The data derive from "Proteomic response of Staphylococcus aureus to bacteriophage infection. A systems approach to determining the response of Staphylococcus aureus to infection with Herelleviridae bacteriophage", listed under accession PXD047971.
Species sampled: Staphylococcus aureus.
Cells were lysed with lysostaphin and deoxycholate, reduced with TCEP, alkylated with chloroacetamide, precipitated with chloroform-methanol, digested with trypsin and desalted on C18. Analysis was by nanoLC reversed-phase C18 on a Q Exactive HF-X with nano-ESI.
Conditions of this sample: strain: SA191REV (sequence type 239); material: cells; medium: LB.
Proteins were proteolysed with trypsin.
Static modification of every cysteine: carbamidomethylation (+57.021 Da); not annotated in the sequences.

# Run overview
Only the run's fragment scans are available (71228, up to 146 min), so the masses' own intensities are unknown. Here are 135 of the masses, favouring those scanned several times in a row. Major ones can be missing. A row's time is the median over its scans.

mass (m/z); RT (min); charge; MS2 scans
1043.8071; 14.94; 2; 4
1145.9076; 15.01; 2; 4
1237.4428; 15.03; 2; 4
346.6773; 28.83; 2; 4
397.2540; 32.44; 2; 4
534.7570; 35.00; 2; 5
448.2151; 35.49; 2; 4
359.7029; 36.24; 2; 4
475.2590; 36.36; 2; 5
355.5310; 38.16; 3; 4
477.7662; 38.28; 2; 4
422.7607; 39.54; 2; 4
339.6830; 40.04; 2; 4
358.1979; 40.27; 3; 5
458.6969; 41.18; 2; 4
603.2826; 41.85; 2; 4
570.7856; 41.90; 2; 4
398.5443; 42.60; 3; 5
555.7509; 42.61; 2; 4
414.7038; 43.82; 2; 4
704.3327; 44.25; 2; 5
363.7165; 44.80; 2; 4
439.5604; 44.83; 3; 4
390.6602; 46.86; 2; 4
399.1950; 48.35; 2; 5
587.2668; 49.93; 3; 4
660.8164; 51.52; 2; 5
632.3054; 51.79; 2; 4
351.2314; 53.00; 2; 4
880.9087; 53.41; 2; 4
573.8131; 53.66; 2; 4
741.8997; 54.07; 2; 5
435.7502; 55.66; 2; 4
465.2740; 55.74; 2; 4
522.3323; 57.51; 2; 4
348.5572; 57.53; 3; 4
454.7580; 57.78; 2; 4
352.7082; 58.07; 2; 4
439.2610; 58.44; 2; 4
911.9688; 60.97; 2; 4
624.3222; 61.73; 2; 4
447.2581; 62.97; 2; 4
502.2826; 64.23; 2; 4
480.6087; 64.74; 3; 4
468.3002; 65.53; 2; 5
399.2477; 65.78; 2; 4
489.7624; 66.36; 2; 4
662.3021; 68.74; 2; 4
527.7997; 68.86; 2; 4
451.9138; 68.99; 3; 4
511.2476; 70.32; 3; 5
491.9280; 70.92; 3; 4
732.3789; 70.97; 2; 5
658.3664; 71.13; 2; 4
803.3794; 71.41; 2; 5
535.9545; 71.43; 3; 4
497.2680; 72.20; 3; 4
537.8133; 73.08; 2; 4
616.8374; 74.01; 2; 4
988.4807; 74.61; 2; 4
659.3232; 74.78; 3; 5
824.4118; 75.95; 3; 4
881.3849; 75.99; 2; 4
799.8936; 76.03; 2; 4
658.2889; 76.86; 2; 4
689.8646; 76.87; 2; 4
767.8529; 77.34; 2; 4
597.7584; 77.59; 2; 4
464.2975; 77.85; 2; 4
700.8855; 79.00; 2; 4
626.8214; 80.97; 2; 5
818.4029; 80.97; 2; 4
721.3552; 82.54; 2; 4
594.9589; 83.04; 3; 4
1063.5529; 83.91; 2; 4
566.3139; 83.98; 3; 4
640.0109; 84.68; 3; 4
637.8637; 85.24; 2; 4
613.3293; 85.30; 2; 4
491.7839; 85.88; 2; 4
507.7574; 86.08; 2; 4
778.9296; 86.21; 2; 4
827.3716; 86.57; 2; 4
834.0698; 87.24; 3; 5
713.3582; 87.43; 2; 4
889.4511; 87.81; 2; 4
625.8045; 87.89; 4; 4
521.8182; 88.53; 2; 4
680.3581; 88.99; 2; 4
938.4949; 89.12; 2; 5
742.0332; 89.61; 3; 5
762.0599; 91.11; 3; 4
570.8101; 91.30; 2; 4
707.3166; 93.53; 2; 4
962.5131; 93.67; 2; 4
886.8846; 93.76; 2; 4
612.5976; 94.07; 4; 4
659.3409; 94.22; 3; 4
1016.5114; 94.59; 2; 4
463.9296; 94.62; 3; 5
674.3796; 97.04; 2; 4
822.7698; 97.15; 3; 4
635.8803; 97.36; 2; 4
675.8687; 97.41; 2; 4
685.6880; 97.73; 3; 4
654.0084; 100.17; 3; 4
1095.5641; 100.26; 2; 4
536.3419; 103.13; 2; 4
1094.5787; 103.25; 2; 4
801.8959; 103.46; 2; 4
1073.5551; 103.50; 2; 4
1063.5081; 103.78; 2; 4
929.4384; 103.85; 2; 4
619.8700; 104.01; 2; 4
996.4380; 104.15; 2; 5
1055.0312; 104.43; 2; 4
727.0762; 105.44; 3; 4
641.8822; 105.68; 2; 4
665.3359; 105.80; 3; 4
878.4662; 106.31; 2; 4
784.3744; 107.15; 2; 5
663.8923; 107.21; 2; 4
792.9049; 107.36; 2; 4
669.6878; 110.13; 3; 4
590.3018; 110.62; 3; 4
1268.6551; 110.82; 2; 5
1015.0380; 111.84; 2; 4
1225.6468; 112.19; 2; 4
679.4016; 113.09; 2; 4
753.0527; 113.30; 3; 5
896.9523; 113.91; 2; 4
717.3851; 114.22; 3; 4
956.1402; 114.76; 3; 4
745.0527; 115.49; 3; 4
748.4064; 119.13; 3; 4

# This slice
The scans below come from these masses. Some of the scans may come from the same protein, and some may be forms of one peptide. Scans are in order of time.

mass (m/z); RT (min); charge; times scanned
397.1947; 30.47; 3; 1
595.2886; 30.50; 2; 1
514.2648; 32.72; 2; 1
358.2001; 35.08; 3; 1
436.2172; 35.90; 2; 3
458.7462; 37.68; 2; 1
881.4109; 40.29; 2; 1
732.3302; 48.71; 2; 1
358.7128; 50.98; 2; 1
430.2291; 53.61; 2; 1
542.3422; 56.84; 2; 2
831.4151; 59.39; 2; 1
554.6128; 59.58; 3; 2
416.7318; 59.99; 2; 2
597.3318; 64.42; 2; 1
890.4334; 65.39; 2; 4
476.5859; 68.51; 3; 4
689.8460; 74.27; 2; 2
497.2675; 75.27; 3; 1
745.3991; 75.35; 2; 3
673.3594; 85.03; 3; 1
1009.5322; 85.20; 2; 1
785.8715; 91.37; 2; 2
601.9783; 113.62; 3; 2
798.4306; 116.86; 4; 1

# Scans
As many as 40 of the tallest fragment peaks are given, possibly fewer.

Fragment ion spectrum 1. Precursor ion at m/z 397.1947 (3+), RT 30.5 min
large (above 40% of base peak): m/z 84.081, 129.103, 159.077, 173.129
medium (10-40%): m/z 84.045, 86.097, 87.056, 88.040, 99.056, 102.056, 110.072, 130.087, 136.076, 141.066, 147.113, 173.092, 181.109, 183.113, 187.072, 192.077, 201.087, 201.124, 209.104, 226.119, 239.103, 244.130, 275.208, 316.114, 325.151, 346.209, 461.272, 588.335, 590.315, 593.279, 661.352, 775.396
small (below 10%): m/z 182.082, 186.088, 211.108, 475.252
Suggested sequence: DAEVNAEADKK, probability 0.99
Ion assignments: y1 +K 147.113, y2 +K 275.208, y4 +AD 461.272, y5 +E 590.315, y6 +A 661.352, y7 +N 775.396, b2 +DA 187.072, b3 +E 316.114, y1-H2O 129.103, y1-NH3 130.087, a1 88.040, a2 159.077, immonium E-H2O 84.045, immonium K-NH3 84.081, immonium N 87.056, immonium E 102.056

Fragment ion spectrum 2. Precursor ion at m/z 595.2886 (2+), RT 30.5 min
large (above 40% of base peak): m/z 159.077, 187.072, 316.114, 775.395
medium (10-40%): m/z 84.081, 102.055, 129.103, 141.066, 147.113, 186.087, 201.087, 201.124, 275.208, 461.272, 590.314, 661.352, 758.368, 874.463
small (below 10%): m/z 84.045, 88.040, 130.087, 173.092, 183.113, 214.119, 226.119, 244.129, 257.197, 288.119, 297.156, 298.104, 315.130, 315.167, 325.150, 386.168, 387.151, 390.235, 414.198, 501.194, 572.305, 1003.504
Same neutral mass as scan 1, in a different charge state and at about the same time. The peaks in common include that scan's b2, b3, y1, y2, y4, y5, y6 and y7.
Suggested sequence: DAEVNAEADKK, probability 0.99
Ion assignments: y1 +K 147.113, y2 +K 275.208, y3 +D 390.235, y4 +A 461.272, y5 +E 590.314, y6 +A 661.352, y7 +N 775.395, y8 +V 874.463, y9 +E 1003.504, b2 +DA 187.072, b3 +E 316.114, y1-H2O 129.103, y1-NH3 130.087, y2-H2O 257.197, y5-H2O 572.305, y7-NH3 758.368, b3-H2O 298.104, a1 88.040, a2 159.077, a3 288.119, int. AE-CO 173.092, int. NA 186.087, int. AE 201.087, int. VN 214.119, int. DK 244.129, int. NAE 315.130, int. ADK 315.167, int. NAEA 386.168, int. AEAD 387.151, int. AEVN 414.198, immonium E-H2O 84.045, immonium K-NH3 84.081, immonium E 102.055

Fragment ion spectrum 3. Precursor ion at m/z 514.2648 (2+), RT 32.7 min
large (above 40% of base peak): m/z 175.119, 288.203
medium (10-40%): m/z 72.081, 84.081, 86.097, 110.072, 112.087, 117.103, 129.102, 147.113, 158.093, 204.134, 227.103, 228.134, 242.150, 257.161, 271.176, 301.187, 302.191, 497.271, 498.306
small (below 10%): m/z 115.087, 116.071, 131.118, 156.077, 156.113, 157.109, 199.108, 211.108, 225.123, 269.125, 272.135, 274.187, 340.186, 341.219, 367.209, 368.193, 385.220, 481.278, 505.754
Suggested sequence: RNNPELER, probability 0.60
Ion assignments: y1 +R 175.119, y1-H2O 157.109, y1-NH3 158.093, precursor-NH3++ 505.754, int. PEL 340.186, immonium L/I 86.097, immonium R-NH3 112.087

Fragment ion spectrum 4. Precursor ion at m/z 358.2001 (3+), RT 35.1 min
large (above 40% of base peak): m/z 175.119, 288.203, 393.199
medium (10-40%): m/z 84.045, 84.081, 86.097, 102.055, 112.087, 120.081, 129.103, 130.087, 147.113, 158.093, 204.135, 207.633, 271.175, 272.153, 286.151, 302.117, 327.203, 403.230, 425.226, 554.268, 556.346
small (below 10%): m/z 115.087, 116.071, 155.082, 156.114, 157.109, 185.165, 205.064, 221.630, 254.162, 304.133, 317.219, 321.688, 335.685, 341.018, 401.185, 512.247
Suggested sequence: RREEVDLR, probability 0.99
Ion assignments: y1 +R 175.119, y2 +L 288.203, y3 +D 403.230, b2++ +RR 157.109, b3++ +E 221.630, b4++ +E 286.151, b5++ +V 335.685, b6++ +D 393.199, y1-NH3 158.093, y2-NH3 271.175, b3-NH3 425.226, b4-NH3 554.268, immonium E-H2O 84.045, immonium L/I 86.097, immonium E 102.055, immonium R-NH3 112.087

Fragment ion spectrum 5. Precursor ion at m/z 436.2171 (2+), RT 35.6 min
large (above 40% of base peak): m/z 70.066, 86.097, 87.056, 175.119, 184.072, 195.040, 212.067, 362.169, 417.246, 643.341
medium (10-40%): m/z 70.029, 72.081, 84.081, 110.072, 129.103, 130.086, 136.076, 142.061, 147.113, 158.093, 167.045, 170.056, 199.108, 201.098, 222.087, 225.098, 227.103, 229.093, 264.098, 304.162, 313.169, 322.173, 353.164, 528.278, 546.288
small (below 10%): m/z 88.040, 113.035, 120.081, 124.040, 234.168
Suggested sequence: NNPELER, probability 0.99
Ion assignments: y1 +R 175.119, y2 +E 304.162, y3 +L 417.246, y4 +E 546.288, y5 +P 643.341, y5++ 322.173, b2 +NN 229.093, y1-NH3 158.093, y4-H2O 528.278, y5-H2O++ 313.169, b2-NH3 212.067, a1 87.056, a2 201.098, int. PE-CO 199.108, int. PE 227.103, immonium P 70.066, immonium L/I 86.097

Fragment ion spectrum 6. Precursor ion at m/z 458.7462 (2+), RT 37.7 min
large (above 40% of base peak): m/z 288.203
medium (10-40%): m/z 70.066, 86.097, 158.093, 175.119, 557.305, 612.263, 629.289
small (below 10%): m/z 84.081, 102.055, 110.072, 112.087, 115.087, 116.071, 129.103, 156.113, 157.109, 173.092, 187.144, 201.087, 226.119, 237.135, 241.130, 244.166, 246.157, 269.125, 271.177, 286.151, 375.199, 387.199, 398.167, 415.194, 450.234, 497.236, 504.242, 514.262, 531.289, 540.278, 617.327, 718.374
Suggested sequence: REEVDLR, probability 0.99
Ion assignments: y1 +R 175.119, y2 +L 288.203, b2 +RE 286.151, b3 +E 415.194, b4 +V 514.262, b5 +D 629.289, y1-H2O 157.109, y1-NH3 158.093, y2-NH3 271.177, b2-NH3 269.125, b3-NH3 398.167, b4-NH3 497.236, b5-NH3 612.263, a3 387.199, precursor-NH3++ 450.234, immonium L/I 86.097, immonium E 102.055, immonium R-NH3 112.087
Apparently also in the isolation window: AETLEEAR, 2+, precursor 459.73. Ions: b2 201.087, y2 246.157, y3 375.199, y4 504.242, y5 617.327, y6 718.374

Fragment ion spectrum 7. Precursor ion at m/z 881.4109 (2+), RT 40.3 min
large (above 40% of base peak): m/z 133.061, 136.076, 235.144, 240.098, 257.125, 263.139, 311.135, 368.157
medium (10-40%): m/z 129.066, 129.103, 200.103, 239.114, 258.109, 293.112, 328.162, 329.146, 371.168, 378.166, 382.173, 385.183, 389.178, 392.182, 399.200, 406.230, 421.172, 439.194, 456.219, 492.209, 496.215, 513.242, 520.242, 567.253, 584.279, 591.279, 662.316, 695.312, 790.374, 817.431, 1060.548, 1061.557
Suggested sequence: VYEQAAQQQQQAQGAN, probability 0.99
Ion assignments: y1 +N 133.061, y4 +QGA 389.178, b2 +VY 263.139, b3 +E 392.182, b4 +Q 520.242, b5 +A 591.279, b6 +A 662.316, b7 +Q 790.374, y4-H2O 371.168, a2 235.144, int. AQG 257.125, int. EQA-H2O 311.135, int. AQQ 328.162, int. EQA 329.146, int. QQQ 385.183, int. QAAQ 399.200, int. YEQ 421.172, int. AQQQ 456.219, int. YEQA 492.209, int. QQQQ 513.242, immonium Y 136.076

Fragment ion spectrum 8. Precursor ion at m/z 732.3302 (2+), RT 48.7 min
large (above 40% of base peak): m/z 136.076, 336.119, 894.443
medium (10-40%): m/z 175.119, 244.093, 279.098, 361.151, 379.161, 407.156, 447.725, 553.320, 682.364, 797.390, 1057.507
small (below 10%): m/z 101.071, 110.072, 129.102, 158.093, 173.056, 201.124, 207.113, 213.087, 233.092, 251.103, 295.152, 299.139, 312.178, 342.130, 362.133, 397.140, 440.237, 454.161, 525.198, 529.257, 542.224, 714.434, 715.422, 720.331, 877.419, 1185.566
Suggested sequence: YDGAYPDEIQHR, probability 0.99
Ion assignments: y1 +R 175.119, y2 +H 312.178, y3 +Q 440.237, y4 +I 553.320, y5 +E 682.364, y6 +D 797.390, y7 +P 894.443, y7++ 447.725, y8 +Y 1057.507, y8++ 529.257, y10 +GA 1185.566, b2 +YD 279.098, b3 +G 336.119, b4 +A 407.156, y1-NH3 158.093, y2-NH3 295.152, y7-NH3 877.419, a2 251.103, a4 379.161, int. DG 173.056, int. PD 213.087, int. DGA 244.093, int. PDE 342.130, int. PDEIQH 720.331, immonium Q 101.071, immonium H 110.072, immonium Y 136.076

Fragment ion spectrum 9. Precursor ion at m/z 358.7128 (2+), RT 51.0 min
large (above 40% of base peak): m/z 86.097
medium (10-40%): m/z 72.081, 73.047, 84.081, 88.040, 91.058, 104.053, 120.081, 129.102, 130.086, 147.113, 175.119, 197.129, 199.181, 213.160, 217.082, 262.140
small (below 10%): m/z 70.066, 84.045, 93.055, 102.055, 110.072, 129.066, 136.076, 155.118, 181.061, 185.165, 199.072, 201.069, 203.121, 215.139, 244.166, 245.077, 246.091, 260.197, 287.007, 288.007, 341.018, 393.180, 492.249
Suggested sequence: no peptide assigned

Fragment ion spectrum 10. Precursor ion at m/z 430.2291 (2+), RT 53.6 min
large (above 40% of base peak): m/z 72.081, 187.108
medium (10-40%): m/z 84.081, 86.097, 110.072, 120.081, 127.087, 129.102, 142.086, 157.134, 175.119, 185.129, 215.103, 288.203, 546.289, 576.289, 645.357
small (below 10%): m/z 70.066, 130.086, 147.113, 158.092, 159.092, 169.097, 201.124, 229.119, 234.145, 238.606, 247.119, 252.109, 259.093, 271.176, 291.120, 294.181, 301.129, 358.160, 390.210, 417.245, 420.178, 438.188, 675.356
Suggested sequence: DVVEEIR, probability 0.99
Ion assignments: y1 +R 175.119, y2 +I 288.203, y3 +E 417.245, y4 +E 546.289, y5 +V 645.357, b2 +DV 215.103, y1-NH3 158.092, y2-NH3 271.176, a2 187.108, int. VE-CO 201.124, int. VE 229.119, int. EE 259.093, int. VEE 358.160, immonium V 72.081, immonium L/I 86.097

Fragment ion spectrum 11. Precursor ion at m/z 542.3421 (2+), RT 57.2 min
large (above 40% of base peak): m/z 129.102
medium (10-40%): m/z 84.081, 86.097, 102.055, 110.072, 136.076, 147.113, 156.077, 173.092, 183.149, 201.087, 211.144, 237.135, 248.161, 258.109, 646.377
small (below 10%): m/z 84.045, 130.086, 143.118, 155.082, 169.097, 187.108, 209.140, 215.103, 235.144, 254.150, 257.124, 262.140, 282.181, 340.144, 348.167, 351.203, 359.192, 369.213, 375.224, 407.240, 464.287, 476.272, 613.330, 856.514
Suggested sequence: VKPIASIIDK, probability 0.99
Ion assignments: y1 +K 147.113, y2 +D 262.140, y3 +I 375.224, y6 +ASI 646.377, y8 +PI 856.514, y1-H2O 129.102, y1-NH3 130.086, b2-NH3 211.144, immonium K-NH3 84.081, immonium L/I 86.097

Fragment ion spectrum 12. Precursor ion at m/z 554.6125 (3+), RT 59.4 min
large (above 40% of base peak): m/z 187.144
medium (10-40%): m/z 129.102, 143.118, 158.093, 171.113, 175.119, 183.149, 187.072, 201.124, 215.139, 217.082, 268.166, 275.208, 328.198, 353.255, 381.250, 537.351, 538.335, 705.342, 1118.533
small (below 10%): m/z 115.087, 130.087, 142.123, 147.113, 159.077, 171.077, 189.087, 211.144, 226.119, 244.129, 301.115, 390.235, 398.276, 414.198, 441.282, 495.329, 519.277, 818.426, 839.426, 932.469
Suggested sequence: TLTDLGENIGEEDKK, probability 0.99
Ion assignments: y1 +K 147.113, y2 +K 275.208, y3 +D 390.235, y4 +E 519.277, y6 +GE 705.342, y7 +I 818.426, y8 +N 932.469, y10 +GE 1118.533, b2 +TL 215.139, y1-H2O 129.102, y1-NH3 130.087, a2 187.144, int. GEN 301.115, int. LGEN 414.198

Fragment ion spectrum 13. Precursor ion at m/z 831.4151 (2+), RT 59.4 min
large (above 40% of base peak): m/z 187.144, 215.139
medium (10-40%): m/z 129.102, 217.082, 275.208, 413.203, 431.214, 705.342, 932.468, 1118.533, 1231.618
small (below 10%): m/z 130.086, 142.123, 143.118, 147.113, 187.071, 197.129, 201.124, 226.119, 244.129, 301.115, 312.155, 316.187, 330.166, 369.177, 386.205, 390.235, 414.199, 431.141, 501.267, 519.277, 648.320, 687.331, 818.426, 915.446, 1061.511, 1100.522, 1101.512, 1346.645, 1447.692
Same neutral mass as scan 12, at another charge and at about the same time. The peaks in common include scan 12's y1, y2, y3, y4, y6, y7, y8 and y10.
Suggested sequence: TLTDLGENIGEEDKK, probability 0.99
Ion assignments: y1 +K 147.113, y2 +K 275.208, y3 +D 390.235, y4 +E 519.277, y5 +E 648.320, y6 +G 705.342, y7 +I 818.426, y8 +N 932.468, y9 +E 1061.511, y10 +G 1118.533, y11 +L 1231.618, y12 +D 1346.645, y13 +T 1447.692, b2 +TL 215.139, b3 +T 316.187, b4 +D 431.214, y1-H2O 129.102, y1-NH3 130.086, y4-H2O 501.267, y6-H2O 687.331, y8-NH3 915.446, y10-H2O 1100.522, y10-NH3 1101.512, b2-H2O 197.129, b4-H2O 413.203, a2 187.144, int. GE 187.071, int. TD 217.082, int. DK 244.129, int. GEN 301.115, int. LTD-H2O 312.155, int. LTD 330.166, int. LGEN 414.199, int. GEED 431.141

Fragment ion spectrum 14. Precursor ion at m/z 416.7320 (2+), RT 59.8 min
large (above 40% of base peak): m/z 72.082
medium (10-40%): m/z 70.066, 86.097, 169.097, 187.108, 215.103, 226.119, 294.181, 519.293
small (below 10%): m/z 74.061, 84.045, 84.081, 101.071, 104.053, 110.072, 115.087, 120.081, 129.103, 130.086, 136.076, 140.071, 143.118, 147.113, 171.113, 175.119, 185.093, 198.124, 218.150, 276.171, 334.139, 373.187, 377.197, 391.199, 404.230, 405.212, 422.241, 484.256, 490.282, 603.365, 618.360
Suggested sequence: VDVPQFK, probability 0.99
Ion assignments: y1 +K 147.113, y2 +F 294.181, y3 +Q 422.241, y4 +P 519.293, y5 +V 618.360, b2 +VD 215.103, y1-H2O 129.103, y1-NH3 130.086, y2-H2O 276.171, y3-H2O 404.230, y3-NH3 405.212, a2 187.108, int. PQ-CO 198.124, int. PQ 226.119, int. PQF 373.187, immonium P 70.066, immonium V 72.082, immonium Q-NH3 84.045, immonium K-NH3 84.081, immonium Q 101.071, immonium F 120.081

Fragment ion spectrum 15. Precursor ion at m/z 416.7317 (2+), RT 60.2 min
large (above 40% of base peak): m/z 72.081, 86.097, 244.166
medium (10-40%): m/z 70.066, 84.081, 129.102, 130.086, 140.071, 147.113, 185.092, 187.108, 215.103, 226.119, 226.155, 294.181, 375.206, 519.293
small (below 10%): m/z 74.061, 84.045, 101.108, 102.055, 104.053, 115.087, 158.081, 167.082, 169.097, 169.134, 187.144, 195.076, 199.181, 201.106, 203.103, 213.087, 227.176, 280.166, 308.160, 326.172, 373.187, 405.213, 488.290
The same precursor as scan 14 and at about the same time. Shared peaks include scan 14's b2, y1, y2 and y4.
Suggested sequence: VDVPQFK, probability 0.98
Ion assignments: y1 +K 147.113, y2 +F 294.181, y4 +PQ 519.293, b2 +VD 215.103, y1-H2O 129.102, y1-NH3 130.086, y3-NH3 405.213, a2 187.108, int. PQF 373.187, immonium P 70.066, immonium V 72.081, immonium Q-NH3 84.045, immonium K-NH3 84.081, immonium K 101.108

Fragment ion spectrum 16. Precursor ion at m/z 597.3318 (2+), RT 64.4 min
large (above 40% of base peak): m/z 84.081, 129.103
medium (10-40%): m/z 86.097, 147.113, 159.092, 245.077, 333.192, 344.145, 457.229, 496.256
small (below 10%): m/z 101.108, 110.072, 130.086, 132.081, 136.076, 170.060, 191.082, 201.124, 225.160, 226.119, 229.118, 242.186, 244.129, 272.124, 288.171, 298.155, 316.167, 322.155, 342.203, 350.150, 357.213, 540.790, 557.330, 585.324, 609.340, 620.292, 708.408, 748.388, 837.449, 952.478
Suggested sequence: IKDEVLYWK, probability 0.99
Ion assignments: y1 +K 147.113, y2 +W 333.192, y3 +Y 496.256, y4 +L 609.340, y5 +V 708.408, y6 +E 837.449, y7 +D 952.478, y8++ +K 540.790, b2 +IK 242.186, b3 +D 357.213, b5 +EV 585.324, y1-H2O 129.103, y1-NH3 130.086, y2-NH3 316.167, b2-NH3 225.160, a5 557.330, int. EVL 342.203, int. DEV 344.145, int. DEVL 457.229, immonium K-NH3 84.081, immonium L/I 86.097, immonium K 101.108, immonium Y 136.076, immonium W 159.092

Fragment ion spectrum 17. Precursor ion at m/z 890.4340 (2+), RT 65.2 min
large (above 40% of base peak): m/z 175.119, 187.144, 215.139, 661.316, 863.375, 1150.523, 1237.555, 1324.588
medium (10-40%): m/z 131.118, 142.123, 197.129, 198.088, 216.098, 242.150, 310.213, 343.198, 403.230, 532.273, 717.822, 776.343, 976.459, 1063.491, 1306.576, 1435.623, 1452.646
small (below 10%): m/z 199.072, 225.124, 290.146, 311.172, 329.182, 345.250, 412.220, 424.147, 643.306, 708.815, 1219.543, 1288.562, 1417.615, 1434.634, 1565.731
Suggested sequence: ITIQSSSSLSDEEIDR, probability 0.99
Ion assignments: y1 +R 175.119, y2 +D 290.146, y3 +I 403.230, y4 +E 532.273, y5 +E 661.316, y6 +D 776.343, y7 +S 863.375, y8 +L 976.459, y9 +S 1063.491, y10 +S 1150.523, y11 +S 1237.555, y12 +S 1324.588, y13 +Q 1452.646, y14 +I 1565.731, b2 +IT 215.139, y5-H2O 643.306, y11-H2O 1219.543, y12-H2O 1306.576, y13-H2O 1434.634, y13-NH3 1435.623, y13-H2O++ 717.822, b2-H2O 197.129, b3-H2O 310.213, a2 187.144, int. QS-H2O 198.088, int. QS 216.098, int. IQ 242.150, int. IQS-H2O 311.172, int. IQS 329.182, int. TIQ 343.198

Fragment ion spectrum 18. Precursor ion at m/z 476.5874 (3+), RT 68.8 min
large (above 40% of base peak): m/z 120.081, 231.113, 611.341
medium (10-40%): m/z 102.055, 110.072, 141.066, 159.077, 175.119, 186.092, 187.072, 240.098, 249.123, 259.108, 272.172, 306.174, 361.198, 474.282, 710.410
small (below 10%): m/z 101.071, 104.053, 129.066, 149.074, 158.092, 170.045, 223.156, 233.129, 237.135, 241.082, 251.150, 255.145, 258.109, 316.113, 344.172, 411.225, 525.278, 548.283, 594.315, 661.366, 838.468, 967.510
Suggested sequence: no reliable match
Some peaks fit a peptide that may have been co-isolated: EFGEEQVHIWR, 3+, precursor 477.23. Ions: y1 175.119, y2 361.198, y3 474.282, y4 611.341, y5 710.410, y6 838.468, y7 967.510

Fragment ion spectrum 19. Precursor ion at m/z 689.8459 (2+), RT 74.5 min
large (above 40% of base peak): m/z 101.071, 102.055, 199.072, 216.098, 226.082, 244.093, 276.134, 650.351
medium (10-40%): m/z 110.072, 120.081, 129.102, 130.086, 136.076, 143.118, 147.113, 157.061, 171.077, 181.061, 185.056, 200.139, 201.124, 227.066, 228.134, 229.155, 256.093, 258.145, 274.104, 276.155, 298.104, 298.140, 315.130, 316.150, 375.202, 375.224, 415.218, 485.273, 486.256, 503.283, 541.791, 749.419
Suggested sequence: NEADSLVFQVEK, probability 0.99
Ion assignments: y1 +K 147.113, y2 +E 276.155, y3 +V 375.224, y4 +Q 503.283, y5 +F 650.351, y6 +V 749.419, b2 +NE 244.093, b3 +A 315.130, y1-H2O 129.102, y1-NH3 130.086, y2-H2O 258.145, y4-H2O 485.273, y4-NH3 486.256, b2-H2O 226.082, b2-NH3 227.066, b3-NH3 298.104, a2 216.098, int. QV-CO 200.139, int. SL 201.124, int. QV 228.134, int. ADS-H2O 256.093, int. ADS 274.104, int. FQ 276.134, int. DSL-H2O 298.140, int. DSL 316.150, int. VFQ 375.202, int. DSLV 415.218, immonium Q 101.071, immonium E 102.055, immonium F 120.081

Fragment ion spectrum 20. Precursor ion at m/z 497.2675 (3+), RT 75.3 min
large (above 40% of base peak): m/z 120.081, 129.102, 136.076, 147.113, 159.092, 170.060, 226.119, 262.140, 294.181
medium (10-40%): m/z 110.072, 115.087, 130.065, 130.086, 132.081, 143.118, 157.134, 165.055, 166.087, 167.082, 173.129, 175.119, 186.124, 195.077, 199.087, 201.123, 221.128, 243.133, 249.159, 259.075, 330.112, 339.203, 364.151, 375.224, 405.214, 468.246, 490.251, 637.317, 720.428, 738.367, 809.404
Suggested sequence: GKPQIEVTFDIDK, probability 0.99
Ion assignments: y1 +K 147.113, y2 +D 262.140, y3 +I 375.224, y4 +D 490.251, y5 +F 637.317, y6 +T 738.367, b2 +GK 186.124, y1-H2O 129.102, y1-NH3 130.086, int. PQI 339.203, int. TFD 364.151, int. PQIE 468.246, immonium F 120.081

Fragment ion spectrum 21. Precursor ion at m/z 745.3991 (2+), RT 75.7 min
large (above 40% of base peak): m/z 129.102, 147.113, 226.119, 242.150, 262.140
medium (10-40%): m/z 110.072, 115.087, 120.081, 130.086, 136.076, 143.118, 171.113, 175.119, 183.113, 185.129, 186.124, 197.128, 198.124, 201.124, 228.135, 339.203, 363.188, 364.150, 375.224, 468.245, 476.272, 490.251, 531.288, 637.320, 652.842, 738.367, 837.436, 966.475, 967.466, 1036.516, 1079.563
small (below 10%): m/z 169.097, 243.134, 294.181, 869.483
Same neutral mass as scan 20, at another charge and at about the same time. Recurring here: scan 20's b2, y1, y2, y3, y4, y5 and y6.
Suggested sequence: GKPQIEVTFDIDK, probability 0.99
Ion assignments: y1 +K 147.113, y2 +D 262.140, y3 +I 375.224, y4 +D 490.251, y5 +F 637.320, y6 +T 738.367, y7 +V 837.436, y8 +E 966.475, y9 +I 1079.563, y11++ +PQ 652.842, b2 +GK 186.124, y1-H2O 129.102, y1-NH3 130.086, b2-NH3 169.097, int. PQI 339.203, int. TFD 364.150, int. PQIE 468.245, immonium F 120.081

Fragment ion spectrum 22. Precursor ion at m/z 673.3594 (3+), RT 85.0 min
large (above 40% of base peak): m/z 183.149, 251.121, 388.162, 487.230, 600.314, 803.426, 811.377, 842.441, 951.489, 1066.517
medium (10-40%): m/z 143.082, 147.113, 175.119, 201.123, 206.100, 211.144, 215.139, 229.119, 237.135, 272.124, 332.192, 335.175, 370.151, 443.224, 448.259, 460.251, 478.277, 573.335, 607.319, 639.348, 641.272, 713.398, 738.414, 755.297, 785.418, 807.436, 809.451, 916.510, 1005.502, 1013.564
Suggested sequence: SYHVIIEYPIETLQGQK, probability 0.99
Ion assignments: y1 +K 147.113, y3 +GQ 332.192, y4 +Q 460.251, y5 +L 573.335, y7 +ET 803.426, y8 +I 916.510, y9 +P 1013.564, b3 +SYH 388.162, b4 +V 487.230, b5 +I 600.314, b6 +I 713.398, b7 +E 842.441, b8 +Y 1005.502, y4-NH3 443.224, y7-H2O 785.418, y14-NH3++ 807.436, b3-H2O 370.151, int. PI-CO 183.149, int. PI 211.144, int. TL 215.139, int. HV 237.135

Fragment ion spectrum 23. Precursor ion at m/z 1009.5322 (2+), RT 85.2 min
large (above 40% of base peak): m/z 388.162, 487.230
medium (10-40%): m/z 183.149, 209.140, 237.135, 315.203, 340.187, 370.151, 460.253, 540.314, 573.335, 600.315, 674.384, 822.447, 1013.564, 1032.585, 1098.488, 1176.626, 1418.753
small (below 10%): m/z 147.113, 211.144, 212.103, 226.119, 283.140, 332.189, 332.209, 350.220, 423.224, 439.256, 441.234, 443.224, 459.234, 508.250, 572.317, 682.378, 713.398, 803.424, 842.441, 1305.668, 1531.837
Same neutral mass as scan 22, in a different charge state and at about the same time. The peaks in common include scan 22's b6, b7, y1, y3, y4, y5, y7 and y9.
Suggested sequence: SYHVIIEYPIETLQGQK, probability 0.99
Ion assignments: y1 +K 147.113, y3 +GQ 332.189, y4 +Q 460.253, y5 +L 573.335, y6 +T 674.384, y7 +E 803.424, y9 +PI 1013.564, y10 +Y 1176.626, y11 +E 1305.668, y12 +I 1418.753, y13 +I 1531.837, b3 +SYH 388.162, b4 +V 487.230, b5 +I 600.315, b6 +I 713.398, b7 +E 842.441, y4-NH3 443.224, b3-H2O 370.151, a4 459.234, a5 572.317, int. PI-CO 183.149, int. HV-CO 209.140, int. PI 211.144, int. HV 237.135, int. PIE 340.187, int. HVI 350.220, int. PIET 441.234, int. PIETLQ 682.378

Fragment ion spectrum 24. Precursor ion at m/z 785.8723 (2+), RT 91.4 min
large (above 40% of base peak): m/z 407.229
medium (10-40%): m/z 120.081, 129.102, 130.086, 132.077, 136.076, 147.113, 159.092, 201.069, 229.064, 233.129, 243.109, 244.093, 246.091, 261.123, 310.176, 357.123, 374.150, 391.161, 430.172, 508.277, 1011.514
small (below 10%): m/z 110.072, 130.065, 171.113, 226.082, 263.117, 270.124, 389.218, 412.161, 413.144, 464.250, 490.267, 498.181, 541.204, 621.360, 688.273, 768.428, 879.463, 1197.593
Suggested sequence: MNQWDQFLTPYK, probability 0.99
Ion assignments: y1 +K 147.113, y2 +Y 310.176, y3 +P 407.229, y4 +T 508.277, y5 +L 621.360, y6 +F 768.428, y8 +DQ 1011.514, y9 +W 1197.593, b2 +MN 246.091, b3 +Q 374.150, y1-H2O 129.102, y1-NH3 130.086, y3-H2O 389.218, y4-H2O 490.267, y7-NH3 879.463, b2-NH3 229.064, b3-NH3 357.123, int. PY-CO 233.129, int. NQ 243.109, int. DQ 244.093, int. PY 261.123, int. DQF 391.161, int. QWD 430.172, immonium F 120.081, immonium Y 136.076, immonium W 159.092

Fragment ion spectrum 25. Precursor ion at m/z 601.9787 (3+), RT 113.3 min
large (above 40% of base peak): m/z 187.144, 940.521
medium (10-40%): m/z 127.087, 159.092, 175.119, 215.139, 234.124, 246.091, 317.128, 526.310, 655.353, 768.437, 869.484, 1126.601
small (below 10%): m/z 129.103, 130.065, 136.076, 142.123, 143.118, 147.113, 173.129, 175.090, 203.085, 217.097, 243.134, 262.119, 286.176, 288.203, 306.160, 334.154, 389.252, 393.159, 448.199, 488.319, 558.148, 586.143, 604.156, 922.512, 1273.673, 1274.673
Suggested sequence: TLAMNFWATIEHTLR, probability 0.99
Ion assignments: y1 +R 175.119, y2 +L 288.203, y3 +T 389.252, y4 +H 526.310, y5 +E 655.353, y6 +I 768.437, y7 +T 869.484, y8 +A 940.521, y9 +W 1126.601, y10 +F 1273.673, b2 +TL 215.139, b3 +A 286.176, y8-H2O 922.512, a2 187.144, int. AM-CO 175.090, int. AM 203.085, int. NF-CO 234.124, int. IE 243.134, int. MN 246.091, int. NF 262.119, int. FW-CO 306.160, int. AMN 317.128, int. FW 334.154, int. MNF 393.159, int. NFW 448.199, immonium W 159.092, y10 isotope 1274.673

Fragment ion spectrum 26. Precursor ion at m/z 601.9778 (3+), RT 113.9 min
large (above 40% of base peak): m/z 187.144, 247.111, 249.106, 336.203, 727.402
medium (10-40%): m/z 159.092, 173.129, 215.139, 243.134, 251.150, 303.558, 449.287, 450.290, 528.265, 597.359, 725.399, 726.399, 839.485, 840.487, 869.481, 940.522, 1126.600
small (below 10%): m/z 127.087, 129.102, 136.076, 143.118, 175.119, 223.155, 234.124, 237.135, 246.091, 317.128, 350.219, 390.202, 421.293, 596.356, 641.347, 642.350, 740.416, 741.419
The same precursor as scan 25. Shared peaks include scan 25's b2, y1, y7, y8 and y9.
Suggested sequence: TLAMNFWATIEHTLR, probability 0.90
Ion assignments: y1 +R 175.119, y7 869.481, y8 +A 940.522, y9 +W 1126.600, b2 +TL 215.139, a2 187.144, immonium W 159.092

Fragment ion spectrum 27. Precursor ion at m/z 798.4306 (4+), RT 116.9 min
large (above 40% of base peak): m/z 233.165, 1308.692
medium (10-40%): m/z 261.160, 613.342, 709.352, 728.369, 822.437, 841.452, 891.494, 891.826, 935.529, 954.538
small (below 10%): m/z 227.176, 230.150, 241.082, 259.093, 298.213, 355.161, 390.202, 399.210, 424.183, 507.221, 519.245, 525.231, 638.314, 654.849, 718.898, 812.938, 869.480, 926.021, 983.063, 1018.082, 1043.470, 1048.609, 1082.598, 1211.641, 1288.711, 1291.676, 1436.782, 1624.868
Suggested sequence: FLEEPPDNTIAILLSTKPEQILDTIHSR, probability 0.99
Ion assignments: y3 +HSR 399.210, y5 +TI 613.342, y6 +D 728.369, y7 +L 841.452, y8 +I 954.538, y9 +Q 1082.598, y10 +E 1211.641, y11 +P 1308.692, y11++ 654.849, y12 +K 1436.782, y12++ 718.898, y14 +ST 1624.868, y14++ 812.938, y15++ +L 869.480, y16++ +L 926.021, y18++ +AI 1018.082, y24+++ 891.494, b2 +FL 261.160, b3 +E 390.202, b4 +E 519.245, b9 1043.470, y11-NH3 1291.676, a2 233.165, int. IL 227.176, int. TK 230.150, int. EE-H2O 241.082, int. EE 259.093, int. IAI 298.213, int. PEQ 355.161, int. PPDN 424.183, int. PPDNT 525.231, int. PPDNTI 638.314, y24+++ isotope 891.826

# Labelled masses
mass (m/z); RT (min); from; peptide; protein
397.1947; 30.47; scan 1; DAEVNAEADKK; dnaK
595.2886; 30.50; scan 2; DAEVNAEADKK; dnaK
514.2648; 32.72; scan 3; RNNPELER (uncertain); Exported protein (A0AAN2D4W3), if the peptide is right
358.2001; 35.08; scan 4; RREEVDLR; dnaK
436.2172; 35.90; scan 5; NNPELER; Exported protein (A0AAN2D4W3)
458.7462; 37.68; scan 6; REEVDLR; dnaK
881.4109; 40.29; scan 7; VYEQAAQQQQQAQGAN; dnaK
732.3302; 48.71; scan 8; YDGAYPDEIQHR; GTP diphosphokinase (A0AAW4Y4V8)
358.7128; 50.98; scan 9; unlabelled; -
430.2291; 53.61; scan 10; DVVEEIR; Exported protein (A0AAN2D4W3)
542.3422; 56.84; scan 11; VKPIASIIDK; GTP diphosphokinase (A0AAW4Y4V8)
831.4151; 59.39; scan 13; TLTDLGENIGEEDKK; dnaK
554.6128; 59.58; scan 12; TLTDLGENIGEEDKK; dnaK
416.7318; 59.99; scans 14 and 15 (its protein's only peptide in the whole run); VDVPQFK; Tail protein (A0AA40MIM9) (rests on one peptide)
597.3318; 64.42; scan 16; IKDEVLYWK; Exported protein (A0AAN2D4W3)
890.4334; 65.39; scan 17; ITIQSSSSLSDEEIDR; dnaK
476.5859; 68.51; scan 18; unlabelled; -
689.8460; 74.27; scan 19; NEADSLVFQVEK; dnaK
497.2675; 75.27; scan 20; GKPQIEVTFDIDK; dnaK
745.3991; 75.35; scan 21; GKPQIEVTFDIDK; dnaK
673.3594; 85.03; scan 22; SYHVIIEYPIETLQGQK; GTP diphosphokinase (A0AAW4Y4V8)
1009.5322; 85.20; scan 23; SYHVIIEYPIETLQGQK; GTP diphosphokinase (A0AAW4Y4V8)
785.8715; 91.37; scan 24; MNQWDQFLTPYK; GTP diphosphokinase (A0AAW4Y4V8)
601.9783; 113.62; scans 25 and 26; TLAMNFWATIEHTLR; GTP diphosphokinase (A0AAW4Y4V8)
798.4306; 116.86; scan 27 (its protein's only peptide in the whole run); FLEEPPDNTIAILLSTKPEQILDTIHSR; DNA polymerase III subunit delta' (A0AA40MKA7) (rests on one peptide)

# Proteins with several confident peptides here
- Scans 1, 2, 4, 6, 7, 12, 13, 17, 19, 20 and 21: 8 peptides of Chaperone protein DnaK (dnaK, P45554). These scans cover residues 438-450, 469-484, 488-533 and 572-587 of its 610 residues.
- Scans 5, 10 and 16: 3 peptides of Exported protein (SAMEA4552975_02418, A0AAN2D4W3). These scans cover residues 52-67 and 69-75 of its 91 residues. Scan 3 may belong here too.
- Scans 8, 11, 22, 23, 24, 25 and 26: 5 peptides of GTP diphosphokinase (LB359_03510, A0AAW4Y4V8). These scans cover residues 1-12, 45-54, 117-133, 143-157 and 160-171 of its 211 residues.